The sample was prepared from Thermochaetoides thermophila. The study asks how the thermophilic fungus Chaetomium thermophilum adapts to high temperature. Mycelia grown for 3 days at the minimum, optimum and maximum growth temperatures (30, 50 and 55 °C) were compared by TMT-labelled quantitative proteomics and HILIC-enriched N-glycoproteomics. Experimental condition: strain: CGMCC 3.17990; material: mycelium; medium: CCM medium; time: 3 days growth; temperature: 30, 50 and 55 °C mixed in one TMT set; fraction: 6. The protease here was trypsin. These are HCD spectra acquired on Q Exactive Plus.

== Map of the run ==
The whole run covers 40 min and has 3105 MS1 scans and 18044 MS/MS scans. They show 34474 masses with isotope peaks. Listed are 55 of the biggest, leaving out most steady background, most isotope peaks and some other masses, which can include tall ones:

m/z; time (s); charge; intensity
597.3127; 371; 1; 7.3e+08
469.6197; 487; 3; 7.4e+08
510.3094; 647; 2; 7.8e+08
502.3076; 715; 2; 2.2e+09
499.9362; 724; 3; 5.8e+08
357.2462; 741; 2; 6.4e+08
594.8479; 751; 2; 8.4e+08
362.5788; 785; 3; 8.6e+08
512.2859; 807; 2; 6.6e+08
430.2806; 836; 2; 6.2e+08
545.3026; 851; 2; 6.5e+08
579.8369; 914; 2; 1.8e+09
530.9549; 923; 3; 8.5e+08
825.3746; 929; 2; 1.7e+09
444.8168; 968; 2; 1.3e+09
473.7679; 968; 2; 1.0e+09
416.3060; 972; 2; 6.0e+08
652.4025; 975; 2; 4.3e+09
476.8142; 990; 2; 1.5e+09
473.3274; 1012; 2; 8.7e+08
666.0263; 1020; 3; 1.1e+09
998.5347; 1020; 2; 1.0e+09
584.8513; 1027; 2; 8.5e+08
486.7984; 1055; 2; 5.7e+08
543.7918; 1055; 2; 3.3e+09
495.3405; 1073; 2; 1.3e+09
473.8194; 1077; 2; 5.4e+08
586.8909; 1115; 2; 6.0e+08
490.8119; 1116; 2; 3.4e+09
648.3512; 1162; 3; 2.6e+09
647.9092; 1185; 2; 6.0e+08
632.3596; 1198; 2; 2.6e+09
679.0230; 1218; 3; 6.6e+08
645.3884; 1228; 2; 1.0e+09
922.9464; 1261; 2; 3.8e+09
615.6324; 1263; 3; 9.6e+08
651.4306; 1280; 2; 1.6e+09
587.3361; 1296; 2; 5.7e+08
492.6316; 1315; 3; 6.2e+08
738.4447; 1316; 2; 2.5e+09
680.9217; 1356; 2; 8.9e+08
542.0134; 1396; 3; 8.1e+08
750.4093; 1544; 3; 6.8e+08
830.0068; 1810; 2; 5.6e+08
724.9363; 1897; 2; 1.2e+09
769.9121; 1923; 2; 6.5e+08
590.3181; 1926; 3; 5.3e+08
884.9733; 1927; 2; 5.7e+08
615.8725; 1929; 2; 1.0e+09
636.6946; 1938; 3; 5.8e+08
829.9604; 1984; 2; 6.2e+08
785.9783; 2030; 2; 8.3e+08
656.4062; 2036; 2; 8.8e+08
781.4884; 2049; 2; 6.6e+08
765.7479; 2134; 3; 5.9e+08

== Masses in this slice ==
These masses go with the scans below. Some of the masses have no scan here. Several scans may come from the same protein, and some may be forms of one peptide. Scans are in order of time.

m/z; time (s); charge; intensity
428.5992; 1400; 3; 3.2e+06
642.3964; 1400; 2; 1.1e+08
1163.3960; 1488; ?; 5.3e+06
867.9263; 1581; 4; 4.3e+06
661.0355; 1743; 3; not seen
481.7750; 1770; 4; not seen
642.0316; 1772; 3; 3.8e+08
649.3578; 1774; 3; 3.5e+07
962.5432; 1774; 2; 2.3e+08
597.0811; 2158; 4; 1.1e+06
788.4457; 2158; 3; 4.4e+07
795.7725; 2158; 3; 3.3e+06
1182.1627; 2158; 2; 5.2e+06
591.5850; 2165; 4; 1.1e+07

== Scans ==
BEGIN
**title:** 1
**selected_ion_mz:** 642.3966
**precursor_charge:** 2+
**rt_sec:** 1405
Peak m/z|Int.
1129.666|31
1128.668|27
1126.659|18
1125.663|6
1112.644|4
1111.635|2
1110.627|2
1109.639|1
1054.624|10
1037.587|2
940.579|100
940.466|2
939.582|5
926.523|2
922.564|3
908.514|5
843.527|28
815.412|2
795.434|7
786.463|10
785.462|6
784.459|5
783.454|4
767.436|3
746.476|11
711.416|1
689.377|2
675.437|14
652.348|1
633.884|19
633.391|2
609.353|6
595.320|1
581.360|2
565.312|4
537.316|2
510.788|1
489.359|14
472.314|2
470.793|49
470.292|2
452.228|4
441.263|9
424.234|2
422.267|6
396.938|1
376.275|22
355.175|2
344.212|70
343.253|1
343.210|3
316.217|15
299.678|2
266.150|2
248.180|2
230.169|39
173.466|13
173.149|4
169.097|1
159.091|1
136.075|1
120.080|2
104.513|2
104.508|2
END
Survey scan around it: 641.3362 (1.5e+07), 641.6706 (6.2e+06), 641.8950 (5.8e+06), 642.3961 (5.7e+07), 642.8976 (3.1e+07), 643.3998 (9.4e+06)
Putative peptide: (tmt)-NPPAWLK(tmt), probability 0.99
Protein: 40S ribosomal protein S13-like protein (CTHT_0003530, G0RZM9, Chaetomium thermophilum)
Explained peaks: 159.091 (immonium W); 169.097 (int PA); 230.169 (cleaved tag); 266.150 (int PPA); 316.217 (a_1); 344.212 (b_1); 355.175 (int PAW); 376.275 (y_1); 422.267 (y_5(2+)); 424.234 (b_2-NH3); 441.263 (b_2); 452.228 (int PPAW); 470.793 (y_6(2+)); 489.359 (y_2); 565.312 (int PPAWL); 581.360 (a_4); 609.353 (b_4); 633.391 (p-H2O(2+)); 633.884 (p-NH3(2+)); 675.437 (y_3); 746.476 (y_4); 767.436 (a_5); 795.434 (b_5); 843.527 (y_5); 908.514 (b_6); 940.579 (y_6)

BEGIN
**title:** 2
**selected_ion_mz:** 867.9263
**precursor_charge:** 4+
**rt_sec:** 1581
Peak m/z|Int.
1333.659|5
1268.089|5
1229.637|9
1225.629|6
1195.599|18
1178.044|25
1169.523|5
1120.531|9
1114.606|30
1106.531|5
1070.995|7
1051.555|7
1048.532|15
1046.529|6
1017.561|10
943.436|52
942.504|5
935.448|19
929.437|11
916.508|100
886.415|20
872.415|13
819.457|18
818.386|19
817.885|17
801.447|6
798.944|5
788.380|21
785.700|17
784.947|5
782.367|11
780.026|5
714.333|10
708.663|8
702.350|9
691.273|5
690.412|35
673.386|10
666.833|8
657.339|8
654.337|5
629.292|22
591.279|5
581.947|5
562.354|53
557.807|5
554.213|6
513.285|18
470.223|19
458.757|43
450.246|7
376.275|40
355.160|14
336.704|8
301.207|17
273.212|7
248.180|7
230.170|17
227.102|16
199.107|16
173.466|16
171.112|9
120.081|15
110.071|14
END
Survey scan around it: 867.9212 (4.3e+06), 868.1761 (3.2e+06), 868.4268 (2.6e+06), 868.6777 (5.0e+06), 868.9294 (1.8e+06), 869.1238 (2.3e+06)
Putative peptide: (tmt)-APN(deam)GSMFLFHAC(cam)AHNPTGVDPTPEQWK(tmt), probability 0.98
Protein: Aspartate aminotransferase (CTHT_0000600, G0RYU4, Chaetomium thermophilum)
Explained peaks: 110.071 (immonium H); 120.081 (immonium F); 171.112 (int PT-CO); 199.107 (int PT); 227.102 (int PE); 230.170 (cleaved tag); 273.212 (a_1); 301.207 (b_1); 355.160 (int PEQ); 376.275 (y_1); 450.246 (y_5-NH3(2+)); 458.757 (y_5(2+)); 470.223 (int PTGVD); 513.285 (b_3); 557.807 (y_7(2+)); 562.354 (y_2); 591.279 (b_14(3+)); 629.292 (b_15(3+)); 657.339 (b_5); 666.833 (b_10(2+)); 673.386 (y_3-NH3); 690.412 (y_3); 702.350 (b_11(2+)); 714.333 (b_18(3+)); 782.367 (b_12(2+)); 785.700 (b_20(3+)); 788.380 (b_6); 801.447 (y_4-H2O); 817.885 (b_13(2+)); 818.386 (b_13(2+)+i); 819.457 (y_4); 886.415 (b_14(2+)); 916.508 (y_5); 935.448 (b_7); 943.436 (b_15(2+)); 1017.561 (y_6); 1048.532 (b_8); 1070.995 (b_18(2+)); 1114.606 (y_7); 1120.531 (b_19(2+)); 1169.523 (b_20-NH3(2+)); 1178.044 (b_20(2+)); 1195.599 (b_9); 1229.637 (y_8); 1268.089 (b_22-H2O(2+))

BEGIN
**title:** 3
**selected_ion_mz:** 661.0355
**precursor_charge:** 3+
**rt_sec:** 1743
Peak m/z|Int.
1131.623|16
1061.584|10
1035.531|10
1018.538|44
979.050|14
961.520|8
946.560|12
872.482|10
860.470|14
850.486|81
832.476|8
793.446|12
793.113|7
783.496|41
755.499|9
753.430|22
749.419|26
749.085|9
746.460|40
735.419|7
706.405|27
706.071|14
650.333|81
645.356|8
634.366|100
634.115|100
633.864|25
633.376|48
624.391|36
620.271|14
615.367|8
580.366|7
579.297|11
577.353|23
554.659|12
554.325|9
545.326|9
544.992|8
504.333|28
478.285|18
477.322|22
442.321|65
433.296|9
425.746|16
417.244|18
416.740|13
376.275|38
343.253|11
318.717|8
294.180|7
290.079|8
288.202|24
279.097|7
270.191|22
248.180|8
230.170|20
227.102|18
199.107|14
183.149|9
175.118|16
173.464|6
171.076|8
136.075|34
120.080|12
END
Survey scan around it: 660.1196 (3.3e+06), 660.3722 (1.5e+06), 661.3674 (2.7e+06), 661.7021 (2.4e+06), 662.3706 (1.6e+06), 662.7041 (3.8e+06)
Putative peptide: (tmt)-E(cam)YAPITGLPEFTK(tmt), probability 0.75
Protein: Aspartate aminotransferase (CTHT_0000600, G0RYU4, Chaetomium thermophilum), if the peptide is right
Explained peaks: 120.080 (immonium F); 136.075 (immonium Y); 230.170 (cleaved tag); 376.275 (y_1); 416.740 (y_5-H2O(2+)); 425.746 (y_5(2+)); 477.322 (y_2); 579.297 (b_2); 624.391 (y_3); 650.333 (b_3); 735.419 (y_4-H2O); 753.430 (y_4); 832.476 (y_5-H2O); 850.486 (y_5); 860.470 (b_5); 961.520 (b_6); 1018.538 (b_7); 1131.623 (b_8)

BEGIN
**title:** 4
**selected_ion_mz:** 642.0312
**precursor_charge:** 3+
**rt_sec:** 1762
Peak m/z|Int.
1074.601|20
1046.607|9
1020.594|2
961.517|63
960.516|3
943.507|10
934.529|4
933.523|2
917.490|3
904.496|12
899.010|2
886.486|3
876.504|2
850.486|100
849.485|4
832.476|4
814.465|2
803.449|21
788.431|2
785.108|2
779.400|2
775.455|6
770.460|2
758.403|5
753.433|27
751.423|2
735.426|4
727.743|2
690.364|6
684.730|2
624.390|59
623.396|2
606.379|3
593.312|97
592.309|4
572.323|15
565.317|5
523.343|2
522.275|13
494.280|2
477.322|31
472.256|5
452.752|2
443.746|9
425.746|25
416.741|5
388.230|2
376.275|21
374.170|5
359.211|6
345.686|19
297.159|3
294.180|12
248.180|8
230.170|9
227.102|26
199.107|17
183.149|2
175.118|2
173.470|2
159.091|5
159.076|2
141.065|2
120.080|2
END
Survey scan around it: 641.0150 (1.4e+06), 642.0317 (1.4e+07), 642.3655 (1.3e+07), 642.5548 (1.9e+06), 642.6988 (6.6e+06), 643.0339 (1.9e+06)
Putative peptide: (tmt)-EYAPITGLPEFTK(tmt), probability 0.99
Protein: Aspartate aminotransferase (CTHT_0000600, G0RYU4, Chaetomium thermophilum)
Explained peaks: 120.080 (immonium F); 141.065 (int TG-H2O); 159.076 (int TG); 199.107 (int PE-CO); 227.102 (int PE); 230.170 (cleaved tag); 359.211 (b_1); 374.170 (int PEF); 376.275 (y_1); 416.741 (y_5-H2O(2+)); 425.746 (y_5(2+)); 477.322 (y_2); 494.280 (a_2); 522.275 (b_2); 565.317 (a_3); 593.312 (b_3); 606.379 (y_3-H2O); 624.390 (y_3); 690.364 (b_4); 735.426 (y_4-H2O); 753.433 (y_4); 775.455 (a_5); 803.449 (b_5); 832.476 (y_5-H2O); 850.486 (y_5); 876.504 (a_6); 886.486 (b_6-H2O); 904.496 (b_6); 933.523 (a_7); 943.507 (b_7-H2O); 961.517 (b_7); 1020.594 (y_7); 1046.607 (a_8); 1074.601 (b_8)

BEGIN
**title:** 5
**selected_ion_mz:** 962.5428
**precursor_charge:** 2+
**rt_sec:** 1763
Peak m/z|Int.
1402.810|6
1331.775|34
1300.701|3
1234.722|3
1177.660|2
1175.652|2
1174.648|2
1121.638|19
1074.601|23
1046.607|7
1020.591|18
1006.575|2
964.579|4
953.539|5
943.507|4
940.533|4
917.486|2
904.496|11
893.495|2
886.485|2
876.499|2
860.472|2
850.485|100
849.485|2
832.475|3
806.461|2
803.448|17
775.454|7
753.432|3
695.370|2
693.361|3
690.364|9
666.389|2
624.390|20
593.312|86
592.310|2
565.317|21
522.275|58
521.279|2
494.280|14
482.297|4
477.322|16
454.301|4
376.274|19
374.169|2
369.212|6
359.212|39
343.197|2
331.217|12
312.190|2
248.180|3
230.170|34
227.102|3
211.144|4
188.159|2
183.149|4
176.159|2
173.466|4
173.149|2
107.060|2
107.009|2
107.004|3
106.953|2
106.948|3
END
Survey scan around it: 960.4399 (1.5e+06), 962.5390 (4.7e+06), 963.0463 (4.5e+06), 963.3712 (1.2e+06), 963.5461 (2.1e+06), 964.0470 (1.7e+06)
The same neutral mass as scan 4, at another charge and at about the same time. Recurring here: scan 4's b_6, b_8, y_1, y_2, y_3, y_4, y_5 and y_7.
Putative peptide: (tmt)-EYAPITGLPEFTK(tmt), probability 0.99
Protein: Aspartate aminotransferase (CTHT_0000600, G0RYU4, Chaetomium thermophilum)
Explained peaks: 183.149 (int PI-CO); 211.144 (int PI); 227.102 (int PE); 230.170 (cleaved tag); 312.190 (int PIT); 331.217 (a_1); 359.212 (b_1); 369.212 (int PITG); 374.169 (int PEF); 376.274 (y_1); 477.322 (y_2); 482.297 (int PITGL); 494.280 (a_2); 522.275 (b_2); 565.317 (a_3); 593.312 (b_3); 624.390 (y_3); 666.389 (y_10(2+)); 690.364 (b_4); 753.432 (y_4); 775.454 (a_5); 803.448 (b_5); 832.475 (y_5-H2O); 850.485 (y_5); 876.499 (a_6); 886.485 (b_6-H2O); 904.496 (b_6); 943.507 (b_7-H2O); 953.539 (p-H2O(2+)); 1020.591 (y_7); 1046.607 (a_8); 1074.601 (b_8); 1121.638 (y_8); 1234.722 (y_9); 1300.701 (b_10); 1331.775 (y_10); 1402.810 (y_11)

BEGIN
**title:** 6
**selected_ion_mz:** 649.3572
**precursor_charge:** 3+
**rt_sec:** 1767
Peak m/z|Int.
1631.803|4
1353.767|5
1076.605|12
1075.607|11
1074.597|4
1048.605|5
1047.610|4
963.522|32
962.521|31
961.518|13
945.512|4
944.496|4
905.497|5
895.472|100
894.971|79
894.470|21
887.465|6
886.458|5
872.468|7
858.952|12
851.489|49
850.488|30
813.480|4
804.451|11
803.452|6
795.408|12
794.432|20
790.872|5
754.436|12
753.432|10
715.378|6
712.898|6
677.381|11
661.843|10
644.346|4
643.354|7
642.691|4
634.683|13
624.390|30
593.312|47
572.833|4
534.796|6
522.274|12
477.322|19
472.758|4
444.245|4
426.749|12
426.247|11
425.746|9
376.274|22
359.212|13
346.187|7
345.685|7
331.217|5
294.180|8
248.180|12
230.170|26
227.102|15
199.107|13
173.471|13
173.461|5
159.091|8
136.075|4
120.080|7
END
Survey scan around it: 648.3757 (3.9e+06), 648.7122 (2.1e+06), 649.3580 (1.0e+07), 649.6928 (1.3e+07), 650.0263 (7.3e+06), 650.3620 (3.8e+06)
Against scan 4, the neutral mass is about 21.98 Da heavier. Recurring here: scan 4's b_2, b_3, b_5, b_7, b_8, y_1, y_2 and y_3. Moved by the same mass: scan 4's y_5 to 872.468.
Putative peptide: (tmt)-EYAPITGLPEFTK(tmt) + a sodium ion in place of a proton (+21.982 Da) (site open), probability 0.90
Protein: Aspartate aminotransferase (CTHT_0000600, G0RYU4, Chaetomium thermophilum)
Explained peaks: 120.080 (immonium F); 136.075 (immonium Y); 230.170 (cleaved tag); 331.217 (a_1); 359.212 (b_1); 376.274 (y_1); 477.322 (y_2); 522.274 (b_2); 593.312 (b_3); 624.390 (y_3); 643.354 (p-H2O(3+)); 677.381 (y_10(2+)); 712.898 (y_11(2+)); 794.432 (y_12(2+)); 803.452 (b_5); 872.468 (y_5); 961.518 (b_7); 1074.597 (b_8); 1353.767 (y_10)

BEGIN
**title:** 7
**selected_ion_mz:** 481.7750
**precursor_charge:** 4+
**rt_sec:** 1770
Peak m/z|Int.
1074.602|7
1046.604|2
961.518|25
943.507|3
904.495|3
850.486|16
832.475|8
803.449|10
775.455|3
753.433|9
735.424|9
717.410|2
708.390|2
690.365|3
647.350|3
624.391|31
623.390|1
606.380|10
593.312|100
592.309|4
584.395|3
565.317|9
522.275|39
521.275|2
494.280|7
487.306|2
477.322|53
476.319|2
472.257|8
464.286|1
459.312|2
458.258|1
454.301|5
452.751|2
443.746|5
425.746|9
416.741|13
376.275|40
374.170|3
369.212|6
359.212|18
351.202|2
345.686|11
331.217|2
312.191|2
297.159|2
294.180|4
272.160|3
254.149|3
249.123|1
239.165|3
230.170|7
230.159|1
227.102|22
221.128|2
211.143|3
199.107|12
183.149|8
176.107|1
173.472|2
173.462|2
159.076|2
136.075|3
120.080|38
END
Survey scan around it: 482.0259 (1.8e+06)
The same neutral mass as scan 5, in a different charge state and at about the same time. Recurring here: that scan's b_5, b_6, b_8, y_1, y_2, y_3, y_4 and y_5.
Putative peptide: (tmt)-EYAPITGLPEFTK(tmt), probability 0.99
Protein: Aspartate aminotransferase (CTHT_0000600, G0RYU4, Chaetomium thermophilum)
Explained peaks: 120.080 (immonium F); 136.075 (immonium Y); 159.076 (int TG); 183.149 (int PI-CO); 199.107 (int PE-CO); 211.143 (int PI); 221.128 (int FT-CO); 227.102 (int PE); 230.159 (y_2-H2O(2+)); 230.170 (cleaved tag); 239.165 (y_2(2+)); 249.123 (int FT); 254.149 (int ITG-H2O); 272.160 (int ITG); 294.180 (int PIT-H2O); 312.191 (int PIT); 331.217 (a_1); 359.212 (b_1); 369.212 (int PITG); 374.170 (int PEF); 376.275 (y_1); 416.741 (y_5-H2O(2+)); 425.746 (y_5(2+)); 459.312 (y_2-H2O); 477.322 (y_2); 494.280 (a_2); 522.275 (b_2); 565.317 (a_3); 593.312 (b_3); 606.380 (y_3-H2O); 624.391 (y_3); 690.365 (b_4); 735.424 (y_4-H2O); 753.433 (y_4); 775.455 (a_5); 803.449 (b_5); 832.475 (y_5-H2O); 850.486 (y_5); 904.495 (b_6); 943.507 (b_7-H2O); 961.518 (b_7); 1046.604 (a_8); 1074.602 (b_8)

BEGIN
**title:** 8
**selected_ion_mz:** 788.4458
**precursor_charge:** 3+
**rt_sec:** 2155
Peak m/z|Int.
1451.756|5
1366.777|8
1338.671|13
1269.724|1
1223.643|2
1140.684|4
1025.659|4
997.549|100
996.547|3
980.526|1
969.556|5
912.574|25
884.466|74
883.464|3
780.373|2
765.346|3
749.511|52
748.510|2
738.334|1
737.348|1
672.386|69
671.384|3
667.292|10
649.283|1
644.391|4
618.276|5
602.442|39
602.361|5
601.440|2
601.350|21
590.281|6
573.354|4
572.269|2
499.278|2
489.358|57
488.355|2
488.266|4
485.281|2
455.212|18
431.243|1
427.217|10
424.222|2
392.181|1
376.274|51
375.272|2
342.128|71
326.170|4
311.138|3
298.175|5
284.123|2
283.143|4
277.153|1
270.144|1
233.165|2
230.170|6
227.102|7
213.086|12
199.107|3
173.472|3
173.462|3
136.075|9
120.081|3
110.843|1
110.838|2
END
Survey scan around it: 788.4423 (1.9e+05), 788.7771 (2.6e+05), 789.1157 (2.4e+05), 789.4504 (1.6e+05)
Putative peptide: (tmt)-SNGLAPDIPEDLYFLIK(tmt), probability 0.99
Protein: 40S ribosomal protein S13-like protein (CTHT_0003530, G0RZM9, Chaetomium thermophilum)
Explained peaks: 120.081 (immonium F); 136.075 (immonium Y); 199.107 (int PE-CO); 213.086 (int PD); 227.102 (int PE); 230.170 (cleaved tag); 277.153 (int LY); 283.143 (int YF-CO); 284.123 (int APD); 311.138 (int YF); 326.170 (int PDI); 342.128 (int PED); 376.274 (y_1); 392.181 (int DLY); 424.222 (int LYF); 431.243 (b_2); 455.212 (int DIPE); 488.266 (b_3); 489.358 (y_2); 573.354 (a_4); 601.350 (b_4); 602.442 (y_3); 618.276 (int PEDLY); 644.391 (a_5); 667.292 (int PDIPED); 672.386 (b_5); 749.511 (y_4); 765.346 (int PEDLYF); 884.466 (b_7); 912.574 (y_5); 969.556 (a_8); 980.526 (b_8-NH3); 997.549 (b_8); 1025.659 (y_6); 1140.684 (y_7); 1223.643 (b_10); 1269.724 (y_8); 1338.671 (b_11); 1366.777 (y_9); 1451.756 (b_12)

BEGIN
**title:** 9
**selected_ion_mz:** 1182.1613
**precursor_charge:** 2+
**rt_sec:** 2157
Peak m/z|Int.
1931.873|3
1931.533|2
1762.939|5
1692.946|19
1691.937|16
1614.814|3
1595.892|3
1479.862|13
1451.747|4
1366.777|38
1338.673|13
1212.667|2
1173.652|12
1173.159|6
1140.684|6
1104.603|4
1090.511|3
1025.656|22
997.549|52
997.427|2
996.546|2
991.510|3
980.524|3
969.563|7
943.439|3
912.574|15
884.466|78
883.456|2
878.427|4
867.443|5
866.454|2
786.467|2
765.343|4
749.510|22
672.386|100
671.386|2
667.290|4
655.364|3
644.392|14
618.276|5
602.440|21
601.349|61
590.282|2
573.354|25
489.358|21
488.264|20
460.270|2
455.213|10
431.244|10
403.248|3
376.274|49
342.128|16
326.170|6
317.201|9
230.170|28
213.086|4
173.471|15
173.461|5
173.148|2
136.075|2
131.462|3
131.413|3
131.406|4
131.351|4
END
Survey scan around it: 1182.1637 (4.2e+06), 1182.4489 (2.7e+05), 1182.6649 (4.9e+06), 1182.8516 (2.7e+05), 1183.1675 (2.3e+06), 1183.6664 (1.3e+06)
Same neutral mass as scan 8, at another charge and at about the same time. Recurring here: scan 8's y_1, y_2, y_3, y_4, y_5, y_6, y_7 and y_9.
Putative peptide: (tmt)-SNGLAPDIPEDLYFLIK(tmt), probability 0.99
Protein: 40S ribosomal protein S13-like protein (CTHT_0003530, G0RZM9, Chaetomium thermophilum)
Explained peaks: 136.075 (immonium Y); 213.086 (int PD); 230.170 (cleaved tag); 317.201 (b_1); 326.170 (int PDI); 342.128 (int PED); 376.274 (y_1); 403.248 (a_2); 431.244 (b_2); 455.213 (int DIPE); 460.270 (a_3); 488.264 (b_3); 489.358 (y_2); 573.354 (a_4); 601.349 (b_4); 602.440 (y_3); 618.276 (int PEDLY); 644.392 (a_5); 655.364 (b_5-NH3); 667.290 (int PDIPED); 672.386 (b_5); 749.510 (y_4); 765.343 (int PEDLYF); 866.454 (b_7-H2O); 867.443 (b_7-NH3); 884.466 (b_7); 912.574 (y_5); 980.524 (b_8-NH3); 997.549 (b_8); 1025.656 (y_6); 1140.684 (y_7); 1173.159 (p-H2O(2+)); 1173.652 (p-NH3(2+)); 1338.673 (b_11); 1366.777 (y_9); 1451.747 (b_12); 1479.862 (y_10); 1614.814 (b_13); 1691.937 (y_12); 1692.946 (y_12+i)

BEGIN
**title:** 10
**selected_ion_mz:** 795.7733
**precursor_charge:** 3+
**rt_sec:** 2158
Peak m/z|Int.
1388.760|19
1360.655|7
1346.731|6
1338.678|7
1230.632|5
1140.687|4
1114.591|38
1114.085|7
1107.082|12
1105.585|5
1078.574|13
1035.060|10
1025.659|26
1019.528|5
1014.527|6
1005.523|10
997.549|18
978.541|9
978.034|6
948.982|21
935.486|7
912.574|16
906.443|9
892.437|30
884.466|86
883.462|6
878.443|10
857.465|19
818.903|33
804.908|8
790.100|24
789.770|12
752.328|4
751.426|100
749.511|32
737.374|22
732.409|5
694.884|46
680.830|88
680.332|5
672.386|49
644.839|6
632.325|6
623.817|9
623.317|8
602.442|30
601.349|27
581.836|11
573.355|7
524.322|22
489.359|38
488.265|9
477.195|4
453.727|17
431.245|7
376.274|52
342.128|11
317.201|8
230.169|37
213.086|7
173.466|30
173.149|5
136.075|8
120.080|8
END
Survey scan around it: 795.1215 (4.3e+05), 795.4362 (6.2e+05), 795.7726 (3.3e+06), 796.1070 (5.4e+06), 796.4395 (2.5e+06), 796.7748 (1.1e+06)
Relative to scan 8, the neutral mass is about 21.98 Da heavier. Shared peaks include scan 8's b_8, y_1, y_2, y_3, y_4, y_5, y_6 and y_7. Shifted by that mass: scan 8's b_11 to 1360.655, y_9 to 1388.760.
Putative peptide: (tmt)-SNGLAPDIPEDLYFLIK(tmt) plus a sodium ion in place of a proton (+21.982 Da), site not determined, probability 0.90
Protein: 40S ribosomal protein S13-like protein (CTHT_0003530, G0RZM9, Chaetomium thermophilum)
Explained peaks: 120.080 (immonium F); 136.075 (immonium Y); 213.086 (int PD); 230.169 (cleaved tag); 317.201 (b_1); 376.274 (y_1); 431.245 (b_2); 477.195 (int DIPE(na)); 488.265 (b_3); 489.359 (y_2); 573.355 (a_4); 601.349 (b_4); 602.442 (y_3); 672.386 (b_5); 694.884 (y_9(2+)); 749.511 (y_4); 751.426 (y_10(2+)); 789.770 (p-H2O(3+)); 790.100 (p-NH3(3+)); 857.465 (y_12(2+)); 884.466 (b_7); 912.574 (y_5); 978.034 (y_15(2+)); 978.541 (y_15(2+)+i); 997.549 (b_8); 1025.659 (y_6); 1035.060 (y_16(2+)); 1140.687 (y_7); 1360.655 (b_11); 1388.760 (y_9)

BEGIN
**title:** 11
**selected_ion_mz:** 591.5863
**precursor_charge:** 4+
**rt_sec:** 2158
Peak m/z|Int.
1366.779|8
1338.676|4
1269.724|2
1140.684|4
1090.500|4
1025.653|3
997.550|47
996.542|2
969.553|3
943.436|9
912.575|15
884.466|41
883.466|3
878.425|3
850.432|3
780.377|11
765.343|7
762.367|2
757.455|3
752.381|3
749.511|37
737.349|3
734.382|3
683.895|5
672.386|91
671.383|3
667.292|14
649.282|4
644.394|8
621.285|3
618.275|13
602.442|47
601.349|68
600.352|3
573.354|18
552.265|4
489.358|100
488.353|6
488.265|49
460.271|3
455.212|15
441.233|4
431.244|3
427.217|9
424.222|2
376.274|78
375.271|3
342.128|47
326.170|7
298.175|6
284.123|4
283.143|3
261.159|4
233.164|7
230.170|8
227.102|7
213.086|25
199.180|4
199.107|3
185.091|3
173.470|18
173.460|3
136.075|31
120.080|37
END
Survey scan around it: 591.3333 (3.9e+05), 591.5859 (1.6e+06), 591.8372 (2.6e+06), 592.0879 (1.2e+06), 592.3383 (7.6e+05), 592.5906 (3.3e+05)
Same neutral mass as scan 8, in a different charge state and at about the same time. Recurring here: scan 8's y_2, y_3, y_4, y_5, y_6, y_7, y_8 and y_9.
Putative peptide: (tmt)-SNGLAPDIPEDLYFLIK(tmt), probability 0.99
Protein: 40S ribosomal protein S13-like protein (CTHT_0003530, G0RZM9, Chaetomium thermophilum)
Explained peaks: 120.080 (immonium F); 136.075 (immonium Y); 185.091 (int PD-CO); 199.107 (int PE-CO); 213.086 (int PD); 227.102 (int PE); 230.170 (cleaved tag); 233.164 (int FL-CO); 261.159 (int FL); 284.123 (int APD); 326.170 (int PDI); 342.128 (int PED); 376.274 (y_1); 424.222 (int LYF); 431.244 (b_2); 455.212 (int DIPE); 460.271 (a_3); 488.265 (b_3); 489.358 (y_2); 552.265 (int PDIPE); 573.354 (a_4); 601.349 (b_4); 602.442 (y_3); 618.275 (int PEDLY); 644.394 (a_5); 667.292 (int PDIPED); 672.386 (b_5); 683.895 (y_9(2+)); 749.511 (y_4); 765.343 (int PEDLYF); 884.466 (b_7); 912.575 (y_5); 969.553 (a_8); 997.550 (b_8); 1025.653 (y_6); 1140.684 (y_7); 1269.724 (y_8); 1338.676 (b_11); 1366.779 (y_9)

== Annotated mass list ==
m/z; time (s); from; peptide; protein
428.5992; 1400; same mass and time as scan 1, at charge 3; (tmt)-NPPAWLK(tmt); 40S ribosomal protein S13-like protein (G0RZM9)
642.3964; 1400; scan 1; (tmt)-NPPAWLK(tmt); 40S ribosomal protein S13-like protein (G0RZM9)
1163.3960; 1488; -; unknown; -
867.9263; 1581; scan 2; (tmt)-APN(deam)GSMFLFHAC(cam)AHNPTGVDPTPEQWK(tmt); Aspartate aminotransferase (G0RYU4)
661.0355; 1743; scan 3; (tmt)-E(cam)YAPITGLPEFTK(tmt) (uncertain); Aspartate aminotransferase (G0RYU4), if the peptide is right
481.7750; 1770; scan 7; (tmt)-EYAPITGLPEFTK(tmt); Aspartate aminotransferase (G0RYU4)
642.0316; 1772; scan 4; (tmt)-EYAPITGLPEFTK(tmt); Aspartate aminotransferase (G0RYU4)
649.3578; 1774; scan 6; (tmt)-EYAPITGLPEFTK(tmt) plus a sodium ion in place of a proton (+21.982 Da), site not determined; Aspartate aminotransferase (G0RYU4)
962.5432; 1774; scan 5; (tmt)-EYAPITGLPEFTK(tmt); Aspartate aminotransferase (G0RYU4)
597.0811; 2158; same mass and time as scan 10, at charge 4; (tmt)-SNGLAPDIPEDLYFLIK(tmt) and a sodium ion in place of a proton (+21.982 Da), position not fixed by the fragments; 40S ribosomal protein S13-like protein (G0RZM9)
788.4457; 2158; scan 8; (tmt)-SNGLAPDIPEDLYFLIK(tmt); 40S ribosomal protein S13-like protein (G0RZM9)
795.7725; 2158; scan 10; (tmt)-SNGLAPDIPEDLYFLIK(tmt) plus a sodium ion in place of a proton (+21.982 Da), site not determined; 40S ribosomal protein S13-like protein (G0RZM9)
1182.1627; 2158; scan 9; (tmt)-SNGLAPDIPEDLYFLIK(tmt); 40S ribosomal protein S13-like protein (G0RZM9)
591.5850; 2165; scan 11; (tmt)-SNGLAPDIPEDLYFLIK(tmt); 40S ribosomal protein S13-like protein (G0RZM9)

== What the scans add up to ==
- Scans 1, 8, 9, 10 and 11: 2 peptides of 40S ribosomal protein S13-like protein (CTHT_0003530, G0RZM9, Chaetomium thermophilum). These scans cover residues 21-27 and 77-93 of its 151 residues.
- Scans 2, 4, 5, 6 and 7: 2 peptides of Aspartate aminotransferase (CTHT_0000600, G0RYU4, Chaetomium thermophilum). These scans cover residues 88-100 and 192-218 of its 421 residues. Scan 3 may belong here too.